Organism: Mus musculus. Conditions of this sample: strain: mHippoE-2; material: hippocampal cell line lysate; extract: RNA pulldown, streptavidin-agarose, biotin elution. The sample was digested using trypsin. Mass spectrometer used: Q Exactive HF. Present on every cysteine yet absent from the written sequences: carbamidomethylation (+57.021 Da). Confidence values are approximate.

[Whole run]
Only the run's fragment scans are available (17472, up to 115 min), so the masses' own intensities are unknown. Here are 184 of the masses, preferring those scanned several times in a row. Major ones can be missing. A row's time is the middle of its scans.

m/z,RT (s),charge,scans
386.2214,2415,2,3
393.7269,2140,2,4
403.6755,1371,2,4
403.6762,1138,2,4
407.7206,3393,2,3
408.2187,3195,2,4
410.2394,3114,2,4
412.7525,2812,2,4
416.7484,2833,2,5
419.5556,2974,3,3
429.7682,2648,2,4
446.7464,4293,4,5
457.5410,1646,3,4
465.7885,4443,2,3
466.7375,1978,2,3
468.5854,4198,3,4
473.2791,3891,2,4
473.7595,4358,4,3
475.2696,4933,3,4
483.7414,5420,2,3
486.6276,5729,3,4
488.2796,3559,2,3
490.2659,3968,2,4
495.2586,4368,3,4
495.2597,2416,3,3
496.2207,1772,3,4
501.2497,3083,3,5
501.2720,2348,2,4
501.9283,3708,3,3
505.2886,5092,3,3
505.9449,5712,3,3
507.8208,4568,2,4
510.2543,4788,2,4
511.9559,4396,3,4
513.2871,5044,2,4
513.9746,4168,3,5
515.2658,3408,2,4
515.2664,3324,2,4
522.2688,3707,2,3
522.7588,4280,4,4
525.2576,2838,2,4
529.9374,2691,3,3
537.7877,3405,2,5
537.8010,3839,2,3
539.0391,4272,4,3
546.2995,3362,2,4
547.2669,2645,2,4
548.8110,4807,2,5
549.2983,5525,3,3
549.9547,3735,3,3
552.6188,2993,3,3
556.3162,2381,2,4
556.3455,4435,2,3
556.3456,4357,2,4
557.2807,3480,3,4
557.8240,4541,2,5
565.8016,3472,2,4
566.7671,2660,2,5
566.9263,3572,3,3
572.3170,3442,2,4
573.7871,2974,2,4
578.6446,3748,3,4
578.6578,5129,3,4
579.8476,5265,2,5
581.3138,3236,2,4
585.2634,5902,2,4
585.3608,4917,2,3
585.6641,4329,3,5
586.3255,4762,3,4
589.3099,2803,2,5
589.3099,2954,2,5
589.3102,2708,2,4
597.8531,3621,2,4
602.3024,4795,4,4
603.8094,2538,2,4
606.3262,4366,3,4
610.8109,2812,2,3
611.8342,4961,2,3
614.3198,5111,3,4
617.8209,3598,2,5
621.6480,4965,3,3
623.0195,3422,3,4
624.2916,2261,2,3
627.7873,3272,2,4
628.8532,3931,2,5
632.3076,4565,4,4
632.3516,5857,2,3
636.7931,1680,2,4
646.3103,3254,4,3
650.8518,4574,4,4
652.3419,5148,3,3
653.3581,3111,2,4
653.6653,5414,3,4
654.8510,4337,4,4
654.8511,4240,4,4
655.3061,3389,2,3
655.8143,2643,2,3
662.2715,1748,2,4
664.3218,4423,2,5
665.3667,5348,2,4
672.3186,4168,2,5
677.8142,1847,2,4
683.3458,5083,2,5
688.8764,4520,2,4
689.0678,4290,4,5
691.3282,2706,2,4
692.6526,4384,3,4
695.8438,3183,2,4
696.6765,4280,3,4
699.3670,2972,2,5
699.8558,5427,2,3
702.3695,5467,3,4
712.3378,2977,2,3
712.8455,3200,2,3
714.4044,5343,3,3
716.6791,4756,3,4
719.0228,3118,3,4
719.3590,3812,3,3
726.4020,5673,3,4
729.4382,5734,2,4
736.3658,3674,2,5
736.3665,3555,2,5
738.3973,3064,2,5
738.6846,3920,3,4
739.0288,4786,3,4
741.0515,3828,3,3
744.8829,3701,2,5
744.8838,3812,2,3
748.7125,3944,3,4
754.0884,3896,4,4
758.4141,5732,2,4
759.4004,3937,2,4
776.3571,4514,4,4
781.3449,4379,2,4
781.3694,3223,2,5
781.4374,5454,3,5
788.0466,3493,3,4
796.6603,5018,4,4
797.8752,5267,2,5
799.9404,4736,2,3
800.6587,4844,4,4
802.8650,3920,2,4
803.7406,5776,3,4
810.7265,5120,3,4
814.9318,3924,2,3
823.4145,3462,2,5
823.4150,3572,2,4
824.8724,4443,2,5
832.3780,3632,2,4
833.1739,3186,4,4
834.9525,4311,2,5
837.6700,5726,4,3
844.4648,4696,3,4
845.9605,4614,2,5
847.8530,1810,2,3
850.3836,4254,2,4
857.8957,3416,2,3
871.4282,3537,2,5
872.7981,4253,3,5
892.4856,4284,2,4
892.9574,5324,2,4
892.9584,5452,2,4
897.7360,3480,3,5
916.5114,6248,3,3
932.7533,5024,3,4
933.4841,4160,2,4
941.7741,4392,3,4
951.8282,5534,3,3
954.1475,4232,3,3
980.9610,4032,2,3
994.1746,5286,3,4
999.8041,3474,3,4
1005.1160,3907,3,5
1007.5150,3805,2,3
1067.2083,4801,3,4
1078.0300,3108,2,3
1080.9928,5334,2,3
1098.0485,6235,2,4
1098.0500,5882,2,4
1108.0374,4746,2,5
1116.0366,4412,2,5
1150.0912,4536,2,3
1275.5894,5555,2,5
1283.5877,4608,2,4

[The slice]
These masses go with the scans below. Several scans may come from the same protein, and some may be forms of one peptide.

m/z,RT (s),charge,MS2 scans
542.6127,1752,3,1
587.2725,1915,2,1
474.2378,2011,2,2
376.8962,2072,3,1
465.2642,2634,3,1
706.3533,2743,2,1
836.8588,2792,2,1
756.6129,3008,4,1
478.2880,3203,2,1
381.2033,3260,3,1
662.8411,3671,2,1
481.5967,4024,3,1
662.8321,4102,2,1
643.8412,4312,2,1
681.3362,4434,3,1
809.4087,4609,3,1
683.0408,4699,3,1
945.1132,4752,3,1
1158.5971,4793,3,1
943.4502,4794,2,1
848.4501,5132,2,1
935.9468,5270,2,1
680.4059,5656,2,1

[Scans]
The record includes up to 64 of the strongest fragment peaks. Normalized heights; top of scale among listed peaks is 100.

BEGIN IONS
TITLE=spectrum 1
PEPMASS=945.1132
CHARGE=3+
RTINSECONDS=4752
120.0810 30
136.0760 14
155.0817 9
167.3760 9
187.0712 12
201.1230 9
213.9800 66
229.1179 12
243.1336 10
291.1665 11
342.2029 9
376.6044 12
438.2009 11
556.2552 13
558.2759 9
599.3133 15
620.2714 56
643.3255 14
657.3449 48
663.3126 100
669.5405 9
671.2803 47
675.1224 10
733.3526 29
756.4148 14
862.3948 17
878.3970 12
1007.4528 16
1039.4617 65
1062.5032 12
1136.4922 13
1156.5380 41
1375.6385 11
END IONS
Suggested sequence: VSDLLEVPGACGLDLSAEESQPQM(ox)SGK
Match confidence: fairly confident, 90%
Other contenders: none close
Assignments:
* 291.1665 = y3
* 438.2009 = y4
* 663.3126 = y6
* 878.3970 = y8
* 1007.4528 = y9
* 1136.4922 = y10
* 1039.4617 = y20++
* 657.3449 = b6
* 756.4148 = b7
* 599.3133 = y6-CH4SO
* 342.2029 = internal DLL
* 556.2552 = internal PGACGL

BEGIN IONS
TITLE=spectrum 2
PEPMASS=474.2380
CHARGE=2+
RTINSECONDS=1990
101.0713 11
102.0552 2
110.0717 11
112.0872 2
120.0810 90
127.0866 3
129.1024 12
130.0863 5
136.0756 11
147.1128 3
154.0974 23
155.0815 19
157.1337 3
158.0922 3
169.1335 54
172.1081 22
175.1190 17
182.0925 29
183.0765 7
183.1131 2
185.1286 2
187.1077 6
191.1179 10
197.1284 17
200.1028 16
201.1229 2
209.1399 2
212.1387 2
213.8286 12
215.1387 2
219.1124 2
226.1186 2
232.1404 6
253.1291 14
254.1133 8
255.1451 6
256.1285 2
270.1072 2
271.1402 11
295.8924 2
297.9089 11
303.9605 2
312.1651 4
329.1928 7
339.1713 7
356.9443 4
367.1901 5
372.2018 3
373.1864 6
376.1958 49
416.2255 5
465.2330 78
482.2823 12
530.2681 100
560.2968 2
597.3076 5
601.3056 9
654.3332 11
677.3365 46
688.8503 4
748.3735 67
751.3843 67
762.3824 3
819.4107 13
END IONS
Suggested sequence: QAAFGGSGPR
Match confidence: confident, 99%
Other contenders: none close
Assignments:
* 175.1190 = y1
* 329.1928 = y3
* 416.2255 = y4
* 530.2681 = y6
* 677.3365 = y7
* 339.1713 = y7++
* 748.3735 = y8
* 819.4107 = y9
* 200.1028 = b2
* 271.1402 = b3
* 158.0922 = y1-NH3
* 255.1451 = y2-NH3
* 312.1651 = y3-NH3
* 182.0925 = b2-H2O
* 183.0765 = b2-NH3
* 253.1291 = b3-H2O
* 254.1133 = b3-NH3
* 101.0713 = a1
* 172.1081 = a2
* 465.2330 = prec-H2O++
* 127.0866 = internal GP-CO
* 155.0815 = internal GP
* 191.1179 = internal AF-CO
* 219.1124 = internal AF
* 112.0872 = immonium R-NH3
* 120.0810 = immonium F

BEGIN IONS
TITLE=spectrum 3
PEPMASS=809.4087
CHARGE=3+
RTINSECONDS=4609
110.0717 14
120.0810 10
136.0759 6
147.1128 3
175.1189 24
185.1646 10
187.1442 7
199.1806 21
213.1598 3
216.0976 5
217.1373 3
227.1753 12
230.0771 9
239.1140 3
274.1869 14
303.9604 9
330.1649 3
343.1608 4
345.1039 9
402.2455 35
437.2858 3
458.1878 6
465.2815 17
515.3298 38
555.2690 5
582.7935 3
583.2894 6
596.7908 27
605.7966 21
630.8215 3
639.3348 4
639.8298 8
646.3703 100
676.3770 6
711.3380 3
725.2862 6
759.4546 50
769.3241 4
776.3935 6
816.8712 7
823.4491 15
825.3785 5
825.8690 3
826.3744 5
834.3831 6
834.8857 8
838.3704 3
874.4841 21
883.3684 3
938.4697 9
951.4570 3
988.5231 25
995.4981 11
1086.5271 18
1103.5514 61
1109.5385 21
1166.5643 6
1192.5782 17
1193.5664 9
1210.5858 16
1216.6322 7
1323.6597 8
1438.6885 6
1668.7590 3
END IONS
Suggested sequence: no reliable match

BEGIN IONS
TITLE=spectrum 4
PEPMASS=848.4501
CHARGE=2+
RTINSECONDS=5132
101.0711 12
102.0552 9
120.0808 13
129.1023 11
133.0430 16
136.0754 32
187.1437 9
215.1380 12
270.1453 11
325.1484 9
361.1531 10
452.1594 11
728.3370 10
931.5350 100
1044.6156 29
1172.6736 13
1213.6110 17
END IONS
Suggested sequence: SLCYQLPALLYAQR
Match confidence: fairly confident, 90%
Other contenders: none close
Assignments:
* 931.5350 = y8
* 1044.6156 = y9
* 1172.6736 = y10
* 361.1531 = b3
* 452.1594 = internal CYQ
* 101.0711 = immonium Q
* 133.0430 = immonium C(cam)
* 136.0754 = immonium Y

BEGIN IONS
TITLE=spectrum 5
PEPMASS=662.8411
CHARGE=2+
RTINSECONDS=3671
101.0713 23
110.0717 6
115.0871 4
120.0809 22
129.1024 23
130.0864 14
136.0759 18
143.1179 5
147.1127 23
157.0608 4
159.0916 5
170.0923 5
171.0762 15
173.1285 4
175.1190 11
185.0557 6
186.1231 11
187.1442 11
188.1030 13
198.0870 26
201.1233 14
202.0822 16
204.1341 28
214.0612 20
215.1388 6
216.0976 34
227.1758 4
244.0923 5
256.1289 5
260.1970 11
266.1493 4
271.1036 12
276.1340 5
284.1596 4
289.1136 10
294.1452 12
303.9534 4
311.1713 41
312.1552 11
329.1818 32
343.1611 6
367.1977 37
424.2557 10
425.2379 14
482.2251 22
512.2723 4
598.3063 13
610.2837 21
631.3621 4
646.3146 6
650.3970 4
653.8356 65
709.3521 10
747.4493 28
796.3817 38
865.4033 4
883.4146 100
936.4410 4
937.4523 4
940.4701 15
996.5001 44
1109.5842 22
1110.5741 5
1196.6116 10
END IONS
Suggested sequence: QSLLSSVQDYGK
Match confidence: confident, 99%
Other contenders: none close
Assignments:
* 147.1127 = y1
* 204.1341 = y2
* 367.1977 = y3
* 482.2251 = y4
* 610.2837 = y5
* 709.3521 = y6
* 796.3817 = y7
* 883.4146 = y8
* 996.5001 = y9
* 1109.5842 = y10
* 1196.6116 = y11
* 216.0976 = b2
* 329.1818 = b3
* 129.1024 = y1-H2O
* 130.0864 = y1-NH3
* 186.1231 = y2-H2O
* 865.4033 = y8-H2O
* 198.0870 = b2-H2O
* 311.1713 = b3-H2O
* 312.1552 = b3-NH3
* 424.2557 = b4-H2O
* 425.2379 = b4-NH3
* 512.2723 = b5-NH3
* 940.4701 = b9-H2O
* 101.0713 = a1
* 188.1030 = a2
* 653.8356 = prec-H2O++
* 173.1285 = internal SL-CO
* 201.1233 = internal SL
* 227.1758 = internal LL
* 244.0923 = internal QD
* 343.1611 = internal VQD
* 136.0759 = immonium Y

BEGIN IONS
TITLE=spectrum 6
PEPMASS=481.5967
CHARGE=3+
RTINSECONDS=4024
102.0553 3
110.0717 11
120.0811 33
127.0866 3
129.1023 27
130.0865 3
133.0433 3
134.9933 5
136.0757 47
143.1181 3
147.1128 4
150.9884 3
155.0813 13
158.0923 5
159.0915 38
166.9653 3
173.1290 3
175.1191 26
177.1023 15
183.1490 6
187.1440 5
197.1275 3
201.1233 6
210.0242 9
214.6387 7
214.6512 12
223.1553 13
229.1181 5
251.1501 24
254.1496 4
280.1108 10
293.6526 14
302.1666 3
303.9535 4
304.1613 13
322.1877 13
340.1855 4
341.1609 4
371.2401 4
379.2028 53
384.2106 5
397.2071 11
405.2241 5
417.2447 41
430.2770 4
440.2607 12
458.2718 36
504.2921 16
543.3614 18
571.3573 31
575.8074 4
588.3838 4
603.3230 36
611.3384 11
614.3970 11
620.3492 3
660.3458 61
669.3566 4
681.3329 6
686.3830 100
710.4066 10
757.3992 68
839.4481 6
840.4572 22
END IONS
Suggested sequence: RLTSLDPGWLER
Match confidence: confident, 99%
Other contenders: none close
Assignments:
* 175.1191 = y1
* 304.1613 = y2
* 417.2447 = y3
* 603.3230 = y4
* 302.1666 = y4++
* 660.3458 = y5
* 757.3992 = y6
* 379.2028 = y6++
* 371.2401 = b3
* 458.2718 = b4
* 571.3573 = b5
* 686.3830 = b6
* 840.4572 = b8
* 158.0923 = y1-NH3
* 293.6526 = y4-NH3++
* 127.0866 = b2-NH3++
* 440.2607 = b4-H2O
* 669.3566 = b6-NH3
* 430.2770 = a4
* 543.3614 = a5
* 155.0813 = internal PG
* 173.1290 = internal SL-CO
* 201.1233 = internal SL
* 229.1181 = internal LD
* 341.1609 = internal PGW
* 102.0553 = immonium E
* 159.0915 = immonium W
Looks chimeric with: HIPGVVEVTLSYK, charge 3, m/z 481.27; its peaks: y1 147.1128, b2 251.1501, y3 397.2071, b4 405.2241, b5 504.2921, y5 611.3384, y6 710.4066, y7 839.4481

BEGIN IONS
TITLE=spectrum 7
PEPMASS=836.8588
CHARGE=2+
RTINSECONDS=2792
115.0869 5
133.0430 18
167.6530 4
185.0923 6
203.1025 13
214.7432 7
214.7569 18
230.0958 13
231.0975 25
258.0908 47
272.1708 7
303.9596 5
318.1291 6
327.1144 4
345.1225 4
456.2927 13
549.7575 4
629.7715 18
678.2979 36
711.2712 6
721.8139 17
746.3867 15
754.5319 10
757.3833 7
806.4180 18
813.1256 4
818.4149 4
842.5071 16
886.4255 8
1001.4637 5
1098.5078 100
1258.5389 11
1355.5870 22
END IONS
Suggested sequence: TESPCPDEADDALPR
Match confidence: confident, 99%
Other contenders: none close
Assignments:
* 272.1708 = y2
* 456.2927 = y4
* 757.3833 = y7
* 886.4255 = y8
* 1098.5078 = y10
* 549.7575 = y10++
* 1258.5389 = y11
* 629.7715 = y11++
* 1355.5870 = y12
* 678.2979 = y12++
* 721.8139 = y13++
* 231.0975 = b2
* 318.1291 = b3
* 203.1025 = a2
* 185.0923 = internal SP
* 230.0958 = internal PC-CO
* 258.0908 = internal PC
* 327.1144 = internal SPC-H2O
* 345.1225 = internal SPC
* 133.0430 = immonium C(cam)

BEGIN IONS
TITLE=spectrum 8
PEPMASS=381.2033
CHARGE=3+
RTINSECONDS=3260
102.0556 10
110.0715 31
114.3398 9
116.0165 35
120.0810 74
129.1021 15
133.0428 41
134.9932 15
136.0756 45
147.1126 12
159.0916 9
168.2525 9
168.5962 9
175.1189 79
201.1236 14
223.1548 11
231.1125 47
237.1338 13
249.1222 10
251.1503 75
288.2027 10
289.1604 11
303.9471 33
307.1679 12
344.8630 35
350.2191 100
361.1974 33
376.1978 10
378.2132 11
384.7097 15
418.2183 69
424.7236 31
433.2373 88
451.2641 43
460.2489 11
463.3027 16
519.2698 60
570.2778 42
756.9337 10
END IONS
Suggested sequence: LHVLCTGWR
Match confidence: confident, 99%
Other contenders: none close
Assignments:
* 175.1189 = y1
* 361.1974 = y2
* 418.2183 = y3
* 519.2698 = y4
* 251.1503 = b2
* 350.2191 = b3
* 463.3027 = b4
* 223.1548 = a2
* 237.1338 = internal HV
* 110.0715 = immonium H
* 133.0428 = immonium C(cam)
* 159.0916 = immonium W

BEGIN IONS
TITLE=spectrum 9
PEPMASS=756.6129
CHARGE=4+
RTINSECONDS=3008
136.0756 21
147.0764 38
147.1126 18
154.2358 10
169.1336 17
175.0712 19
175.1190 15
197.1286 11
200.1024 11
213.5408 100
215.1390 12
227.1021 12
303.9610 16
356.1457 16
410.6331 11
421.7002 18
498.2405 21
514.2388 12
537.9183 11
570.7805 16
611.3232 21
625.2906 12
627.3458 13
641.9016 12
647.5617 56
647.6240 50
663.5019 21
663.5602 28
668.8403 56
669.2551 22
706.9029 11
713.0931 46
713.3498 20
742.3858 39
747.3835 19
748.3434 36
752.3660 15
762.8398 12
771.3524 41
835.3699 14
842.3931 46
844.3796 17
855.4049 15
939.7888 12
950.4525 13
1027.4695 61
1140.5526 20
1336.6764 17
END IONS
Suggested sequence: SSPEEVKEHSGQQTYPVLGQACLGHER
Match confidence: fairly confident, 90%
Other contenders: none close
Assignments:
* 175.1190 = y1
* 498.2405 = y4
* 611.3232 = y5
* 771.3524 = y6
* 842.3931 = y7
* 421.7002 = y7++
* 1027.4695 = y9
* 514.2388 = y9++
* 1140.5526 = y10
* 570.7805 = y10++
* 1336.6764 = y12
* 668.8403 = y12++
* 713.3498 = y19+++
* 713.0931 = y25++++
* 175.0712 = b2
* 762.8398 = b14++
* 844.3796 = b15++
* 835.3699 = b15-H2O++
* 147.0764 = a2
* 169.1336 = internal PV-CO
* 197.1286 = internal PV
* 200.1024 = internal QA
* 227.1021 = internal PE
* 356.1457 = internal PEE
* 136.0756 = immonium Y

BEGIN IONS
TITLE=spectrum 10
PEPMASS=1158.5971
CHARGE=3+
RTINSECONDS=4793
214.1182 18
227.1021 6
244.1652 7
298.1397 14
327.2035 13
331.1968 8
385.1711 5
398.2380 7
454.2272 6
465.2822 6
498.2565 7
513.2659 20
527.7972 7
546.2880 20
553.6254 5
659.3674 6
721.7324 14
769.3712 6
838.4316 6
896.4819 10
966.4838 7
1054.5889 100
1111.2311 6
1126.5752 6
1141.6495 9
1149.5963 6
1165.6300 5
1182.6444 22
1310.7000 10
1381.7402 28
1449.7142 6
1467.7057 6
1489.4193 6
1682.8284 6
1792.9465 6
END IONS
Suggested sequence: VNIADPDIQSEVSVQSPEAIAQQPAQVLSQSPK
Match confidence: confident, 99%
Other contenders: none close
Assignments:
* 244.1652 = y2
* 331.1968 = y3
* 546.2880 = y5
* 659.3674 = y6
* 1054.5889 = y10
* 527.7972 = y10++
* 1182.6444 = y11
* 1310.7000 = y12
* 1381.7402 = y13
* 896.4819 = y17++
* 214.1182 = b2
* 327.2035 = b3
* 398.2380 = b4
* 513.2659 = b5
* 838.4316 = b8
* 966.4838 = b9
* 1682.8284 = b16
* 1165.6300 = y11-NH3
* 1449.7142 = b14-H2O
* 227.1021 = internal PE
* 298.1397 = internal PEA
* 385.1711 = internal SPEA
* 454.2272 = internal PDIQ

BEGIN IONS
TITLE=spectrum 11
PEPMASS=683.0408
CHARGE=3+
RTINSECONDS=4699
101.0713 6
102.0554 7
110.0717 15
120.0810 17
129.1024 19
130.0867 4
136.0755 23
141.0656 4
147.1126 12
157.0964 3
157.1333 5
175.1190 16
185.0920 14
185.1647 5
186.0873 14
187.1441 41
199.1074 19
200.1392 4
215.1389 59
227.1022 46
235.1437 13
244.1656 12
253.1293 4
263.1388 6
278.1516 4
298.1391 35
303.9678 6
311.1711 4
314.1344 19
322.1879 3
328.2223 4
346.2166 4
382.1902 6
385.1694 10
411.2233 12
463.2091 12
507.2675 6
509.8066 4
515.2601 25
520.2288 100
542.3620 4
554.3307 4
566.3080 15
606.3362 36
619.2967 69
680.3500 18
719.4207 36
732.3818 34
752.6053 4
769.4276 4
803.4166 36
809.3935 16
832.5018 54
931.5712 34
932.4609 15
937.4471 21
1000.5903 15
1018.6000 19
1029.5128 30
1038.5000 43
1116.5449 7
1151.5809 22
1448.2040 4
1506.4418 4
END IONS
Suggested sequence: AAQVHVLIVSPEALVGCGAR
Match confidence: confident, 99%
Other contenders: none close
Assignments:
* 175.1190 = y1
* 463.2091 = y4
* 520.2288 = y5
* 619.2967 = y6
* 732.3818 = y7
* 803.4166 = y8
* 932.4609 = y9
* 1029.5128 = y10
* 515.2601 = y10++
* 1116.5449 = y11
* 507.2675 = b5
* 606.3362 = b6
* 719.4207 = b7
* 832.5018 = b8
* 931.5712 = b9
* 1018.6000 = b10
* 509.8066 = b10++
* 253.1293 = b3-H2O
* 1000.5903 = b10-H2O
* 129.1024 = internal VG-CO
* 157.0964 = internal VG
* 185.0920 = internal SP
* 199.1074 = internal PE-CO
* 227.1022 = internal PE
* 298.1391 = internal PEA
* 314.1344 = internal SPE
* 385.1694 = internal SPEA
* 411.2233 = internal PEAL
* 101.0713 = immonium Q
* 102.0554 = immonium E
* 110.0717 = immonium H
Looks chimeric with: TLLTQENPFFR, charge 2, m/z 683.36; its peaks: b2 215.1389, y2 322.1879, b3 328.2223, y4 566.3080, y5 680.3500, y6 809.3935, y7 937.4471, y8 1038.5000, y9 1151.5809

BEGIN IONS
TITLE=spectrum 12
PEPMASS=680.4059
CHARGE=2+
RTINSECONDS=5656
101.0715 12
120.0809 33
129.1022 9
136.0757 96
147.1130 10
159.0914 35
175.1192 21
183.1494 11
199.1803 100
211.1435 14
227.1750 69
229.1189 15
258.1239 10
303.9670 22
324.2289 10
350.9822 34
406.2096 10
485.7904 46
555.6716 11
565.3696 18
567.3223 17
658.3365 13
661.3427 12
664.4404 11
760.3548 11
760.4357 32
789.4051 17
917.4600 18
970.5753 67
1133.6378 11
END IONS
Suggested sequence: LLYPLLQIVCK
Match confidence: confident, 99%
Other contenders: none close
Assignments:
* 147.1130 = y1
* 406.2096 = y3
* 760.4357 = y6
* 970.5753 = y8
* 485.7904 = y8++
* 1133.6378 = y9
* 567.3223 = y9++
* 227.1750 = b2
* 129.1022 = y1-H2O
* 199.1803 = a2
* 183.1494 = internal PL-CO
* 211.1435 = internal PL
* 324.2289 = internal PLL
* 565.3696 = internal PLLQI
* 664.4404 = internal PLLQIV
* 101.0715 = immonium Q
* 136.0757 = immonium Y

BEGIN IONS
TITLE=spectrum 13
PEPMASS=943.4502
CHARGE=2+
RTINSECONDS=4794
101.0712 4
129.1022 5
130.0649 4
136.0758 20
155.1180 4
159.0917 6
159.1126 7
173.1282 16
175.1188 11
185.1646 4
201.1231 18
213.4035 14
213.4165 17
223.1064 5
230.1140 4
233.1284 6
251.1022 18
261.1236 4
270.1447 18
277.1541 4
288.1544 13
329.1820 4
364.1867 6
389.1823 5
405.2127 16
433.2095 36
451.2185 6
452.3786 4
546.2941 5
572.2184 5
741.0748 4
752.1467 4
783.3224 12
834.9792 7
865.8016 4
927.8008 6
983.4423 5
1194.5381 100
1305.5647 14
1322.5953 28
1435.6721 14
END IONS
Suggested sequence: SISYIQPNTVCFWDR
Match confidence: confident, 99%
Other contenders: none close
Assignments:
* 175.1188 = y1
* 783.3224 = y5
* 983.4423 = y7
* 1194.5381 = y9
* 1322.5953 = y10
* 1435.6721 = y11
* 201.1231 = b2
* 288.1544 = b3
* 451.2185 = b4
* 1305.5647 = y10-NH3
* 270.1447 = b3-H2O
* 433.2095 = b4-H2O
* 546.2941 = b5-H2O
* 173.1282 = a2
* 223.1064 = internal SY-CO
* 251.1022 = internal SY
* 277.1541 = internal YI
* 364.1867 = internal ISY
* 405.2127 = internal YIQ
* 101.0712 = immonium Q
* 136.0758 = immonium Y
* 159.0917 = immonium W

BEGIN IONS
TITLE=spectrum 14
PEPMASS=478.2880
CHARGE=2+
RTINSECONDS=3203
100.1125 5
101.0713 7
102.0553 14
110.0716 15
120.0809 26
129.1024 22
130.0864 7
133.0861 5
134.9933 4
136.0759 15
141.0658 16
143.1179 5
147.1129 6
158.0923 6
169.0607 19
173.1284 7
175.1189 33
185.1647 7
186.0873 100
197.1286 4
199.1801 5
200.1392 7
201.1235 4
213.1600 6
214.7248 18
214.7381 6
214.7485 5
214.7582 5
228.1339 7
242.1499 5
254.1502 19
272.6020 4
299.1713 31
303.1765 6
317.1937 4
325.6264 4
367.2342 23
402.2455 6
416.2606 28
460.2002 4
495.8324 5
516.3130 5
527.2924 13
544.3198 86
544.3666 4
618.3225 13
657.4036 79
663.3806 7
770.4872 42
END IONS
Suggested sequence: LGQLQQLR
Match confidence: fairly confident, 90%
Other contenders: none close
Assignments:
* 175.1189 = y1
* 416.2606 = y3
* 544.3198 = y4
* 657.4036 = y5
* 299.1713 = b3
* 158.0923 = y1-NH3
* 527.2924 = y4-NH3
* 143.1179 = a2
* 101.0713 = immonium Q

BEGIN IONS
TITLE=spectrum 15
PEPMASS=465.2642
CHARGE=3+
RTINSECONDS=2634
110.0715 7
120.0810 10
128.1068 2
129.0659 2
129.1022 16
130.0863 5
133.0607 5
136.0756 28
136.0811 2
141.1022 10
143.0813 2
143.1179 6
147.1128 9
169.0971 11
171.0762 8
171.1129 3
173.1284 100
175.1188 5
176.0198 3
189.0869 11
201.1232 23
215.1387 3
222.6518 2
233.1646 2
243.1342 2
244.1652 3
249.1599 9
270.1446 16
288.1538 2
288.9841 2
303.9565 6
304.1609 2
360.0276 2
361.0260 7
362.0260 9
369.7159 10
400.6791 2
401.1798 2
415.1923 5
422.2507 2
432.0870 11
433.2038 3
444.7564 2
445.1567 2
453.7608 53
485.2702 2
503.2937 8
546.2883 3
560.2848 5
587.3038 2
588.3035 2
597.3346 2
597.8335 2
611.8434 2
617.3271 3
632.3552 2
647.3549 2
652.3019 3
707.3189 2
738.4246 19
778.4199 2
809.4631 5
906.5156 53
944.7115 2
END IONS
Suggested sequence: SLSTVPAPRPPGSK
Match confidence: confident, 99%
Other contenders: none close
Assignments:
* 147.1128 = y1
* 485.2702 = y5
* 738.4246 = y7
* 369.7159 = y7++
* 809.4631 = y8
* 906.5156 = y9
* 453.7608 = y9++
* 503.2937 = y10++
* 597.3346 = y12++
* 201.1232 = b2
* 288.1538 = b3
* 129.1022 = y1-H2O
* 130.0863 = y1-NH3
* 444.7564 = y9-H2O++
* 270.1446 = b3-H2O
* 173.1284 = a2
* 141.1022 = internal PA-CO
* 169.0971 = internal PA
* 171.0762 = internal ST-H2O
* 189.0869 = internal ST
* 422.2507 = internal PAPR
* 597.8335 = y12++ isotope

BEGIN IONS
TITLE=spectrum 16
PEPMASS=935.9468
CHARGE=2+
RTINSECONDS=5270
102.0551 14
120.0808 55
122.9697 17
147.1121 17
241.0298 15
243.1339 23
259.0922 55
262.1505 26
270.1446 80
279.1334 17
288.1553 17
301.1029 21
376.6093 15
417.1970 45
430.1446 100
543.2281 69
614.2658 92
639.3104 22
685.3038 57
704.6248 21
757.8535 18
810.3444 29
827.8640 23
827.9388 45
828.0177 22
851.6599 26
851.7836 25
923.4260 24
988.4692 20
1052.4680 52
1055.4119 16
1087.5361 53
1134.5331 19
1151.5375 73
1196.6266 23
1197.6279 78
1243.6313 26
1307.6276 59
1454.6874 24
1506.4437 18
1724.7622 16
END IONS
Suggested sequence: SSLEFGVVELADSM(ox)GWK
Match confidence: confident, 99%
Other contenders: none close
Assignments:
* 147.1121 = y1
* 810.3444 = y7
* 923.4260 = y8
* 1052.4680 = y9
* 1151.5375 = y10
* 1307.6276 = y12
* 1454.6874 = y13
* 288.1553 = b3
* 417.1970 = b4
* 988.4692 = y9-CH4SO
* 1087.5361 = y10-CH4SO
* 1243.6313 = y12-CH4SO
* 270.1446 = b3-H2O
* 102.0551 = immonium E
* 120.0808 = immonium F

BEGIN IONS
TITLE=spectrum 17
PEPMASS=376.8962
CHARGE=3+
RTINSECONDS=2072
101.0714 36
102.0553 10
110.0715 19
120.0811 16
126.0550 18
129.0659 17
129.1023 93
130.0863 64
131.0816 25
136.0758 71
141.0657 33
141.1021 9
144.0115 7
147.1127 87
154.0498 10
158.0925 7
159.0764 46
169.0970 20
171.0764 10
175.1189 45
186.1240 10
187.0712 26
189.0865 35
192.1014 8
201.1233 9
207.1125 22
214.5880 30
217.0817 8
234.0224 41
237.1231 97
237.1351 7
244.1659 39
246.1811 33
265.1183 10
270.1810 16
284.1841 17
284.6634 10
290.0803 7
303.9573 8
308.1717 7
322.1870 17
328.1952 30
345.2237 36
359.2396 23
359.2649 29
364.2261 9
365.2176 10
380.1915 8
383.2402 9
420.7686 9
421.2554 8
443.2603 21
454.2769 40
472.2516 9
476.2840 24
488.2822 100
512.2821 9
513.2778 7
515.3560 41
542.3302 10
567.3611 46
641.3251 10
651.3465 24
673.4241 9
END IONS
Suggested sequence: KGAAQGTGVLVK
Match confidence: confident, 99%
Other contenders: none close
Assignments:
* 147.1127 = y1
* 246.1811 = y2
* 359.2649 = y3
* 515.3560 = y5
* 673.4241 = y7
* 186.1240 = b2
* 328.1952 = b4
* 513.2778 = b6
* 129.1023 = y1-H2O
* 130.0863 = y1-NH3
* 169.0970 = b2-NH3
* 120.0811 = b3-H2O++
* 270.1810 = internal GVL
* 101.0714 = immonium Q

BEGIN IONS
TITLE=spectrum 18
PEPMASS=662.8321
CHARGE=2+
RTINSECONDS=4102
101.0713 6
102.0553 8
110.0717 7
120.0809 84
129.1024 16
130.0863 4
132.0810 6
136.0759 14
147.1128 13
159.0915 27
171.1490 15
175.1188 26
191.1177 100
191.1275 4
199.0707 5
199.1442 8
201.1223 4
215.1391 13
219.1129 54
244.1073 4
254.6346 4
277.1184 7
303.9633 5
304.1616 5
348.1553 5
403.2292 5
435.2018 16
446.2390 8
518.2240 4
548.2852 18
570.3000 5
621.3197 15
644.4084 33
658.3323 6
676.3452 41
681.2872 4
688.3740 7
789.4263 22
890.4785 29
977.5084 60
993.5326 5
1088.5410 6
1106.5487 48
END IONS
Suggested sequence: AFESTLQLMER
Match confidence: confident, 99%
Other contenders: none close
Assignments:
* 175.1188 = y1
* 304.1616 = y2
* 435.2018 = y3
* 548.2852 = y4
* 676.3452 = y5
* 789.4263 = y6
* 977.5084 = y8
* 1106.5487 = y9
* 219.1129 = b2
* 348.1553 = b3
* 658.3323 = y5-H2O
* 1088.5410 = y9-H2O
* 518.2240 = b5-H2O
* 191.1177 = a2
* 215.1391 = internal TL
* 277.1184 = internal FE
* 101.0713 = immonium Q
* 102.0553 = immonium E
* 120.0809 = immonium F

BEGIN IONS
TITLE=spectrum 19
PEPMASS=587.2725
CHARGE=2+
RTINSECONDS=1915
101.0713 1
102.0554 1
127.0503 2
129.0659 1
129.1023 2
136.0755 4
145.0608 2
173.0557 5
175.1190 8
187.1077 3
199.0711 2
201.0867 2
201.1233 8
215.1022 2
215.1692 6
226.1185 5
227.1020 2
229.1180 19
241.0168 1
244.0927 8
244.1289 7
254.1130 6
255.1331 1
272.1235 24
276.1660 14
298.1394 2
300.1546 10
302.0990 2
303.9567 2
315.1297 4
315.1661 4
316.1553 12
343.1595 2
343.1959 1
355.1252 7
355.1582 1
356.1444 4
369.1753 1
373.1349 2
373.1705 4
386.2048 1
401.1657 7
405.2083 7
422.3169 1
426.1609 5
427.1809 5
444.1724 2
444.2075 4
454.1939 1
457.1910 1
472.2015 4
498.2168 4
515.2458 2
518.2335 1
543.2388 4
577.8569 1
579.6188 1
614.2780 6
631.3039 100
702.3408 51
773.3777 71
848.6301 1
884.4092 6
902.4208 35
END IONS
Suggested sequence: GDVEAAPEETR
Match confidence: confident, 99%
Other contenders: none close
Assignments:
* 175.1190 = y1
* 276.1660 = y2
* 405.2083 = y3
* 631.3039 = y5
* 316.1553 = y5++
* 702.3408 = y6
* 773.3777 = y7
* 902.4208 = y8
* 173.0557 = b2
* 272.1235 = b3
* 401.1657 = b4
* 472.2015 = b5
* 543.2388 = b6
* 614.2780 = y5-NH3
* 343.1595 = y6-NH3++
* 884.4092 = y8-H2O
* 254.1130 = b3-H2O
* 454.1939 = b5-H2O
* 145.0608 = a2
* 244.1289 = a3
* 373.1705 = a4
* 444.2075 = a5
* 515.2458 = a6
* 187.1077 = internal DV-CO
* 201.0867 = internal EA
* 201.1233 = internal VE-CO
* 215.1022 = internal DV
* 227.1020 = internal PE
* 229.1180 = internal VE
* 298.1394 = internal APE
* 300.1546 = internal VEA
* 356.1444 = internal PEE
* 369.1753 = internal EAAP
* 427.1809 = internal APEE
* 457.1910 = internal PEET
* 102.0554 = immonium E

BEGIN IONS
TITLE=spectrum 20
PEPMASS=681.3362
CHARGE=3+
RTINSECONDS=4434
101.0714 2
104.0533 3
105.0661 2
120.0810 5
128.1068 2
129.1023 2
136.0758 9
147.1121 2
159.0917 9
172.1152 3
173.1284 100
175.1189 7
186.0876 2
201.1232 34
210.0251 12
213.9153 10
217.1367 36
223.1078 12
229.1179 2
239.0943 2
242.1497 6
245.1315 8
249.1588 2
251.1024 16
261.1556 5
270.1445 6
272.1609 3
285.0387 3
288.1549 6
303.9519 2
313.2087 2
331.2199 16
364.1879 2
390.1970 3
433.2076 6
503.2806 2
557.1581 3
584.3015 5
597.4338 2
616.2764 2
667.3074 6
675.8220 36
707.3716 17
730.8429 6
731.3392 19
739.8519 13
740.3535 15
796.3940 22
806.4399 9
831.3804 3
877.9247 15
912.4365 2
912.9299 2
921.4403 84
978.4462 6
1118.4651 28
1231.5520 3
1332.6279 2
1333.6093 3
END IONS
Against scan 13, the neutral mass is about 156.10 Da heavier. The peaks in common include scan 13's b2, b3 and y1.
Suggested sequence: SISYIQPNTVCFWDRR
Match confidence: confident, 99%
Other contenders: none close
Assignments:
* 175.1189 = y1
* 331.2199 = y2
* 390.1970 = y5++
* 675.8220 = y10++
* 739.8519 = y11++
* 796.3940 = y12++
* 877.9247 = y13++
* 921.4403 = y14++
* 201.1232 = b2
* 288.1549 = b3
* 313.2087 = y2-H2O
* 1332.6279 = y10-H2O
* 1333.6093 = y10-NH3
* 667.3074 = y10-NH3++
* 730.8429 = y11-H2O++
* 731.3392 = y11-NH3++
* 912.4365 = y14-H2O++
* 912.9299 = y14-NH3++
* 270.1445 = b3-H2O
* 433.2076 = b4-H2O
* 173.1284 = a2
* 223.1078 = internal SY-CO
* 242.1497 = internal IQ
* 251.1024 = internal SY
* 364.1879 = internal ISY
* 101.0714 = immonium Q
* 120.0810 = immonium F
* 136.0758 = immonium Y
* 159.0917 = immonium W
* 740.3535 = y11++ isotope

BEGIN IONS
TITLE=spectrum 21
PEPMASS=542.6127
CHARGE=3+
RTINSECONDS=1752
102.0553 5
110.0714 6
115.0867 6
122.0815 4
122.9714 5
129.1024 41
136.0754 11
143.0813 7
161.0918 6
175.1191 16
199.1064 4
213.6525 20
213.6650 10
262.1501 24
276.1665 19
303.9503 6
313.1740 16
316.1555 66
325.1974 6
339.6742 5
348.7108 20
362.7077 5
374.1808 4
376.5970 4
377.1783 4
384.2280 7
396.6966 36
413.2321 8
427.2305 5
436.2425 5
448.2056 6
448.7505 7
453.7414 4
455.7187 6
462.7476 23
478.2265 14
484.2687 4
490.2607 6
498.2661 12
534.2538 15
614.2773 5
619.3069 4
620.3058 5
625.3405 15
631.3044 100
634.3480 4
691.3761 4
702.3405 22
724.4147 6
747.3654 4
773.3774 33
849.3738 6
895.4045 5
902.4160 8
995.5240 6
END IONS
Relative to scan 19, this peptide measures about 452.29 Da heavier. Shared peaks include that scan's y1, y2, y5, y5++, y6, y7 and y8. Moved by the same mass: that scan's b2 to 625.3405 (b6 here), b3 to 724.4147 (b7 here), b6 to 995.5240 (b10 here).
Suggested sequence: RPAKGDVEAAPEETR
Match confidence: confident, 99%
Other contenders: none close
Assignments:
* 175.1191 = y1
* 276.1665 = y2
* 534.2538 = y4
* 631.3044 = y5
* 316.1555 = y5++
* 702.3405 = y6
* 773.3774 = y7
* 902.4160 = y8
* 325.1974 = b3
* 625.3405 = b6
* 313.1740 = b6++
* 724.4147 = b7
* 362.7077 = b7++
* 427.2305 = b8++
* 462.7476 = b9++
* 995.5240 = b10
* 498.2661 = b10++
* 614.2773 = y5-NH3
* 453.7414 = b9-H2O++
* 115.0867 = internal AA-CO
* 143.0813 = internal AA
* 102.0553 = immonium E

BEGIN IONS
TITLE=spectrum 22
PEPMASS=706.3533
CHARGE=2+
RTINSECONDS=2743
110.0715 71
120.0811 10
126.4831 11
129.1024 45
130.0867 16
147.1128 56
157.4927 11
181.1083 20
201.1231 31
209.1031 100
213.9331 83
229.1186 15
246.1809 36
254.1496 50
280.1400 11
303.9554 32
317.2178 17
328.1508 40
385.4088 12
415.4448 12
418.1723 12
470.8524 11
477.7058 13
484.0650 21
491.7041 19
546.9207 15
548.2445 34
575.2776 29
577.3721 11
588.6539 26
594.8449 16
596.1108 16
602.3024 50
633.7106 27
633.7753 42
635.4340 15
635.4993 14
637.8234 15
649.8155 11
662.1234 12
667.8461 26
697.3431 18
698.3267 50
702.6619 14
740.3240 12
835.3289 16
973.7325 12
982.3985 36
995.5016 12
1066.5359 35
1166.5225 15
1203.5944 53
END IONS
Suggested sequence: HAHADSTDFLAVK
Match confidence: confident, 99%
Other contenders: none close
Assignments:
* 147.1128 = y1
* 246.1809 = y2
* 317.2178 = y3
* 577.3721 = y5
* 995.5016 = y9
* 1066.5359 = y10
* 1203.5944 = y11
* 602.3024 = y11++
* 637.8234 = y12++
* 209.1031 = b2
* 835.3289 = b8
* 418.1723 = b8++
* 982.3985 = b9
* 491.7041 = b9++
* 548.2445 = b10++
* 1166.5225 = b11
* 129.1024 = y1-H2O
* 130.0867 = y1-NH3
* 328.1508 = b3-H2O
* 181.1083 = a2
* 697.3431 = prec-H2O++
* 280.1400 = internal AHA
* 110.0715 = immonium H
* 120.0811 = immonium F

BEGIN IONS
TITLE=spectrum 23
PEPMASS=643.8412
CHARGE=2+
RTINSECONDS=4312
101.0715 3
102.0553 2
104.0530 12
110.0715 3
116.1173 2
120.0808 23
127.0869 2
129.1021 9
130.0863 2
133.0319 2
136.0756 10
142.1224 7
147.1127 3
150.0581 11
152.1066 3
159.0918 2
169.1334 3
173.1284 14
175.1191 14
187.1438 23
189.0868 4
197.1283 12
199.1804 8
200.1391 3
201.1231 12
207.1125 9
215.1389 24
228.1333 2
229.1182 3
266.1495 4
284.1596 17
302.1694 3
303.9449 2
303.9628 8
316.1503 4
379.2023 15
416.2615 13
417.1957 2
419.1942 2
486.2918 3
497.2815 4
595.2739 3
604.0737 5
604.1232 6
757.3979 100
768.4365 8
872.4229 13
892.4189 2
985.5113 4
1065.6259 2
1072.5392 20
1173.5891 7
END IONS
Against scan 6, this peptide measures about 156.10 Da lighter. The peaks in common include scan 6's y1, y6 and y6++. Shifted by that mass: that scan's b3 to 215.1389 (b2 here), b4 to 302.1694 (b3 here).
Suggested sequence: LTSLDPGWLER
Match confidence: confident, 99%
Other contenders: none close
Assignments:
* 175.1191 = y1
* 757.3979 = y6
* 379.2023 = y6++
* 872.4229 = y7
* 985.5113 = y8
* 1072.5392 = y9
* 1173.5891 = y10
* 215.1389 = b2
* 302.1694 = b3
* 197.1283 = b2-H2O
* 284.1596 = b3-H2O
* 187.1438 = a2
* 173.1284 = internal SL-CO
* 189.0868 = internal TS
* 201.1231 = internal SL
* 229.1182 = internal LD
* 316.1503 = internal SLD
* 417.1957 = internal TSLD
* 102.0553 = immonium E
* 159.0918 = immonium W

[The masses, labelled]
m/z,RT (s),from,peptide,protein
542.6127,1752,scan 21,RPAKGDVEAAPEETR,Recql4
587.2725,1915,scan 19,GDVEAAPEETR,Recql4
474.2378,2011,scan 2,QAAFGGSGPR,Recql4
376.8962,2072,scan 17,KGAAQGTGVLVK,Recql4
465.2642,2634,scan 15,SLSTVPAPRPPGSK,Recql4
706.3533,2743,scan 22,HAHADSTDFLAVK,Recql4
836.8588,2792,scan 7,TESPCPDEADDALPR,Recql4
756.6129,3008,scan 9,SSPEEVKEHSGQQTYPVLGQACLGHER,Recql4
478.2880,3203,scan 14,LGQLQQLR,Recql4
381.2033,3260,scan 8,LHVLCTGWR,Elp1
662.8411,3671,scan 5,QSLLSSVQDYGK,Recql4
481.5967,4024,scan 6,RLTSLDPGWLER,Recql4
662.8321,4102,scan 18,AFESTLQLMER,Elp1
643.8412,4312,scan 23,LTSLDPGWLER,Recql4
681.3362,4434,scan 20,SISYIQPNTVCFWDRR,Myadm
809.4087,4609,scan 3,unknown,-
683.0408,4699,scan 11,AAQVHVLIVSPEALVGCGAR,Recql4
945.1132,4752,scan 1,VSDLLEVPGACGLDLSAEESQPQM(ox)SGK,Recql4
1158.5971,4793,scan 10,VNIADPDIQSEVSVQSPEAIAQQPAQVLSQSPK,Recql4
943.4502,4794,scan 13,SISYIQPNTVCFWDR,Myadm
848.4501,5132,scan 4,SLCYQLPALLYAQR,Recql4
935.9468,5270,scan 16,SSLEFGVVELADSM(ox)GWK,Recql4
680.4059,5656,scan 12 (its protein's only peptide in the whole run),LLYPLLQIVCK,Ipo4 (rests on one peptide)

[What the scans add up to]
- Scans 1, 2, 4, 5, 6, 7, 9, 10, 11, 14, 15, 16, 17, 19, 21, 22 and 23: 17 peptides of ATP-dependent DNA helicase Q4 (Recql4, Q75NR7). These scans cover residues 25-39, 97-108, 134-162, 170-177, 183-194, 199-258, 379-388, 526-539, 588-607, 853-865, 885-911, 992-1008 and 1027-1038 of its 1216 residues.
- Scans 8 and 18: 2 peptides of Elongator complex protein 1 (Elp1, Q7TT37). These scans cover residues 359-367 and 1259-1269 of its 1333 residues.
- Scans 13 and 20: 2 peptides of Myeloid-associated differentiation marker (Myadm, O35682). These scans cover residues 276-291 of its 320 residues.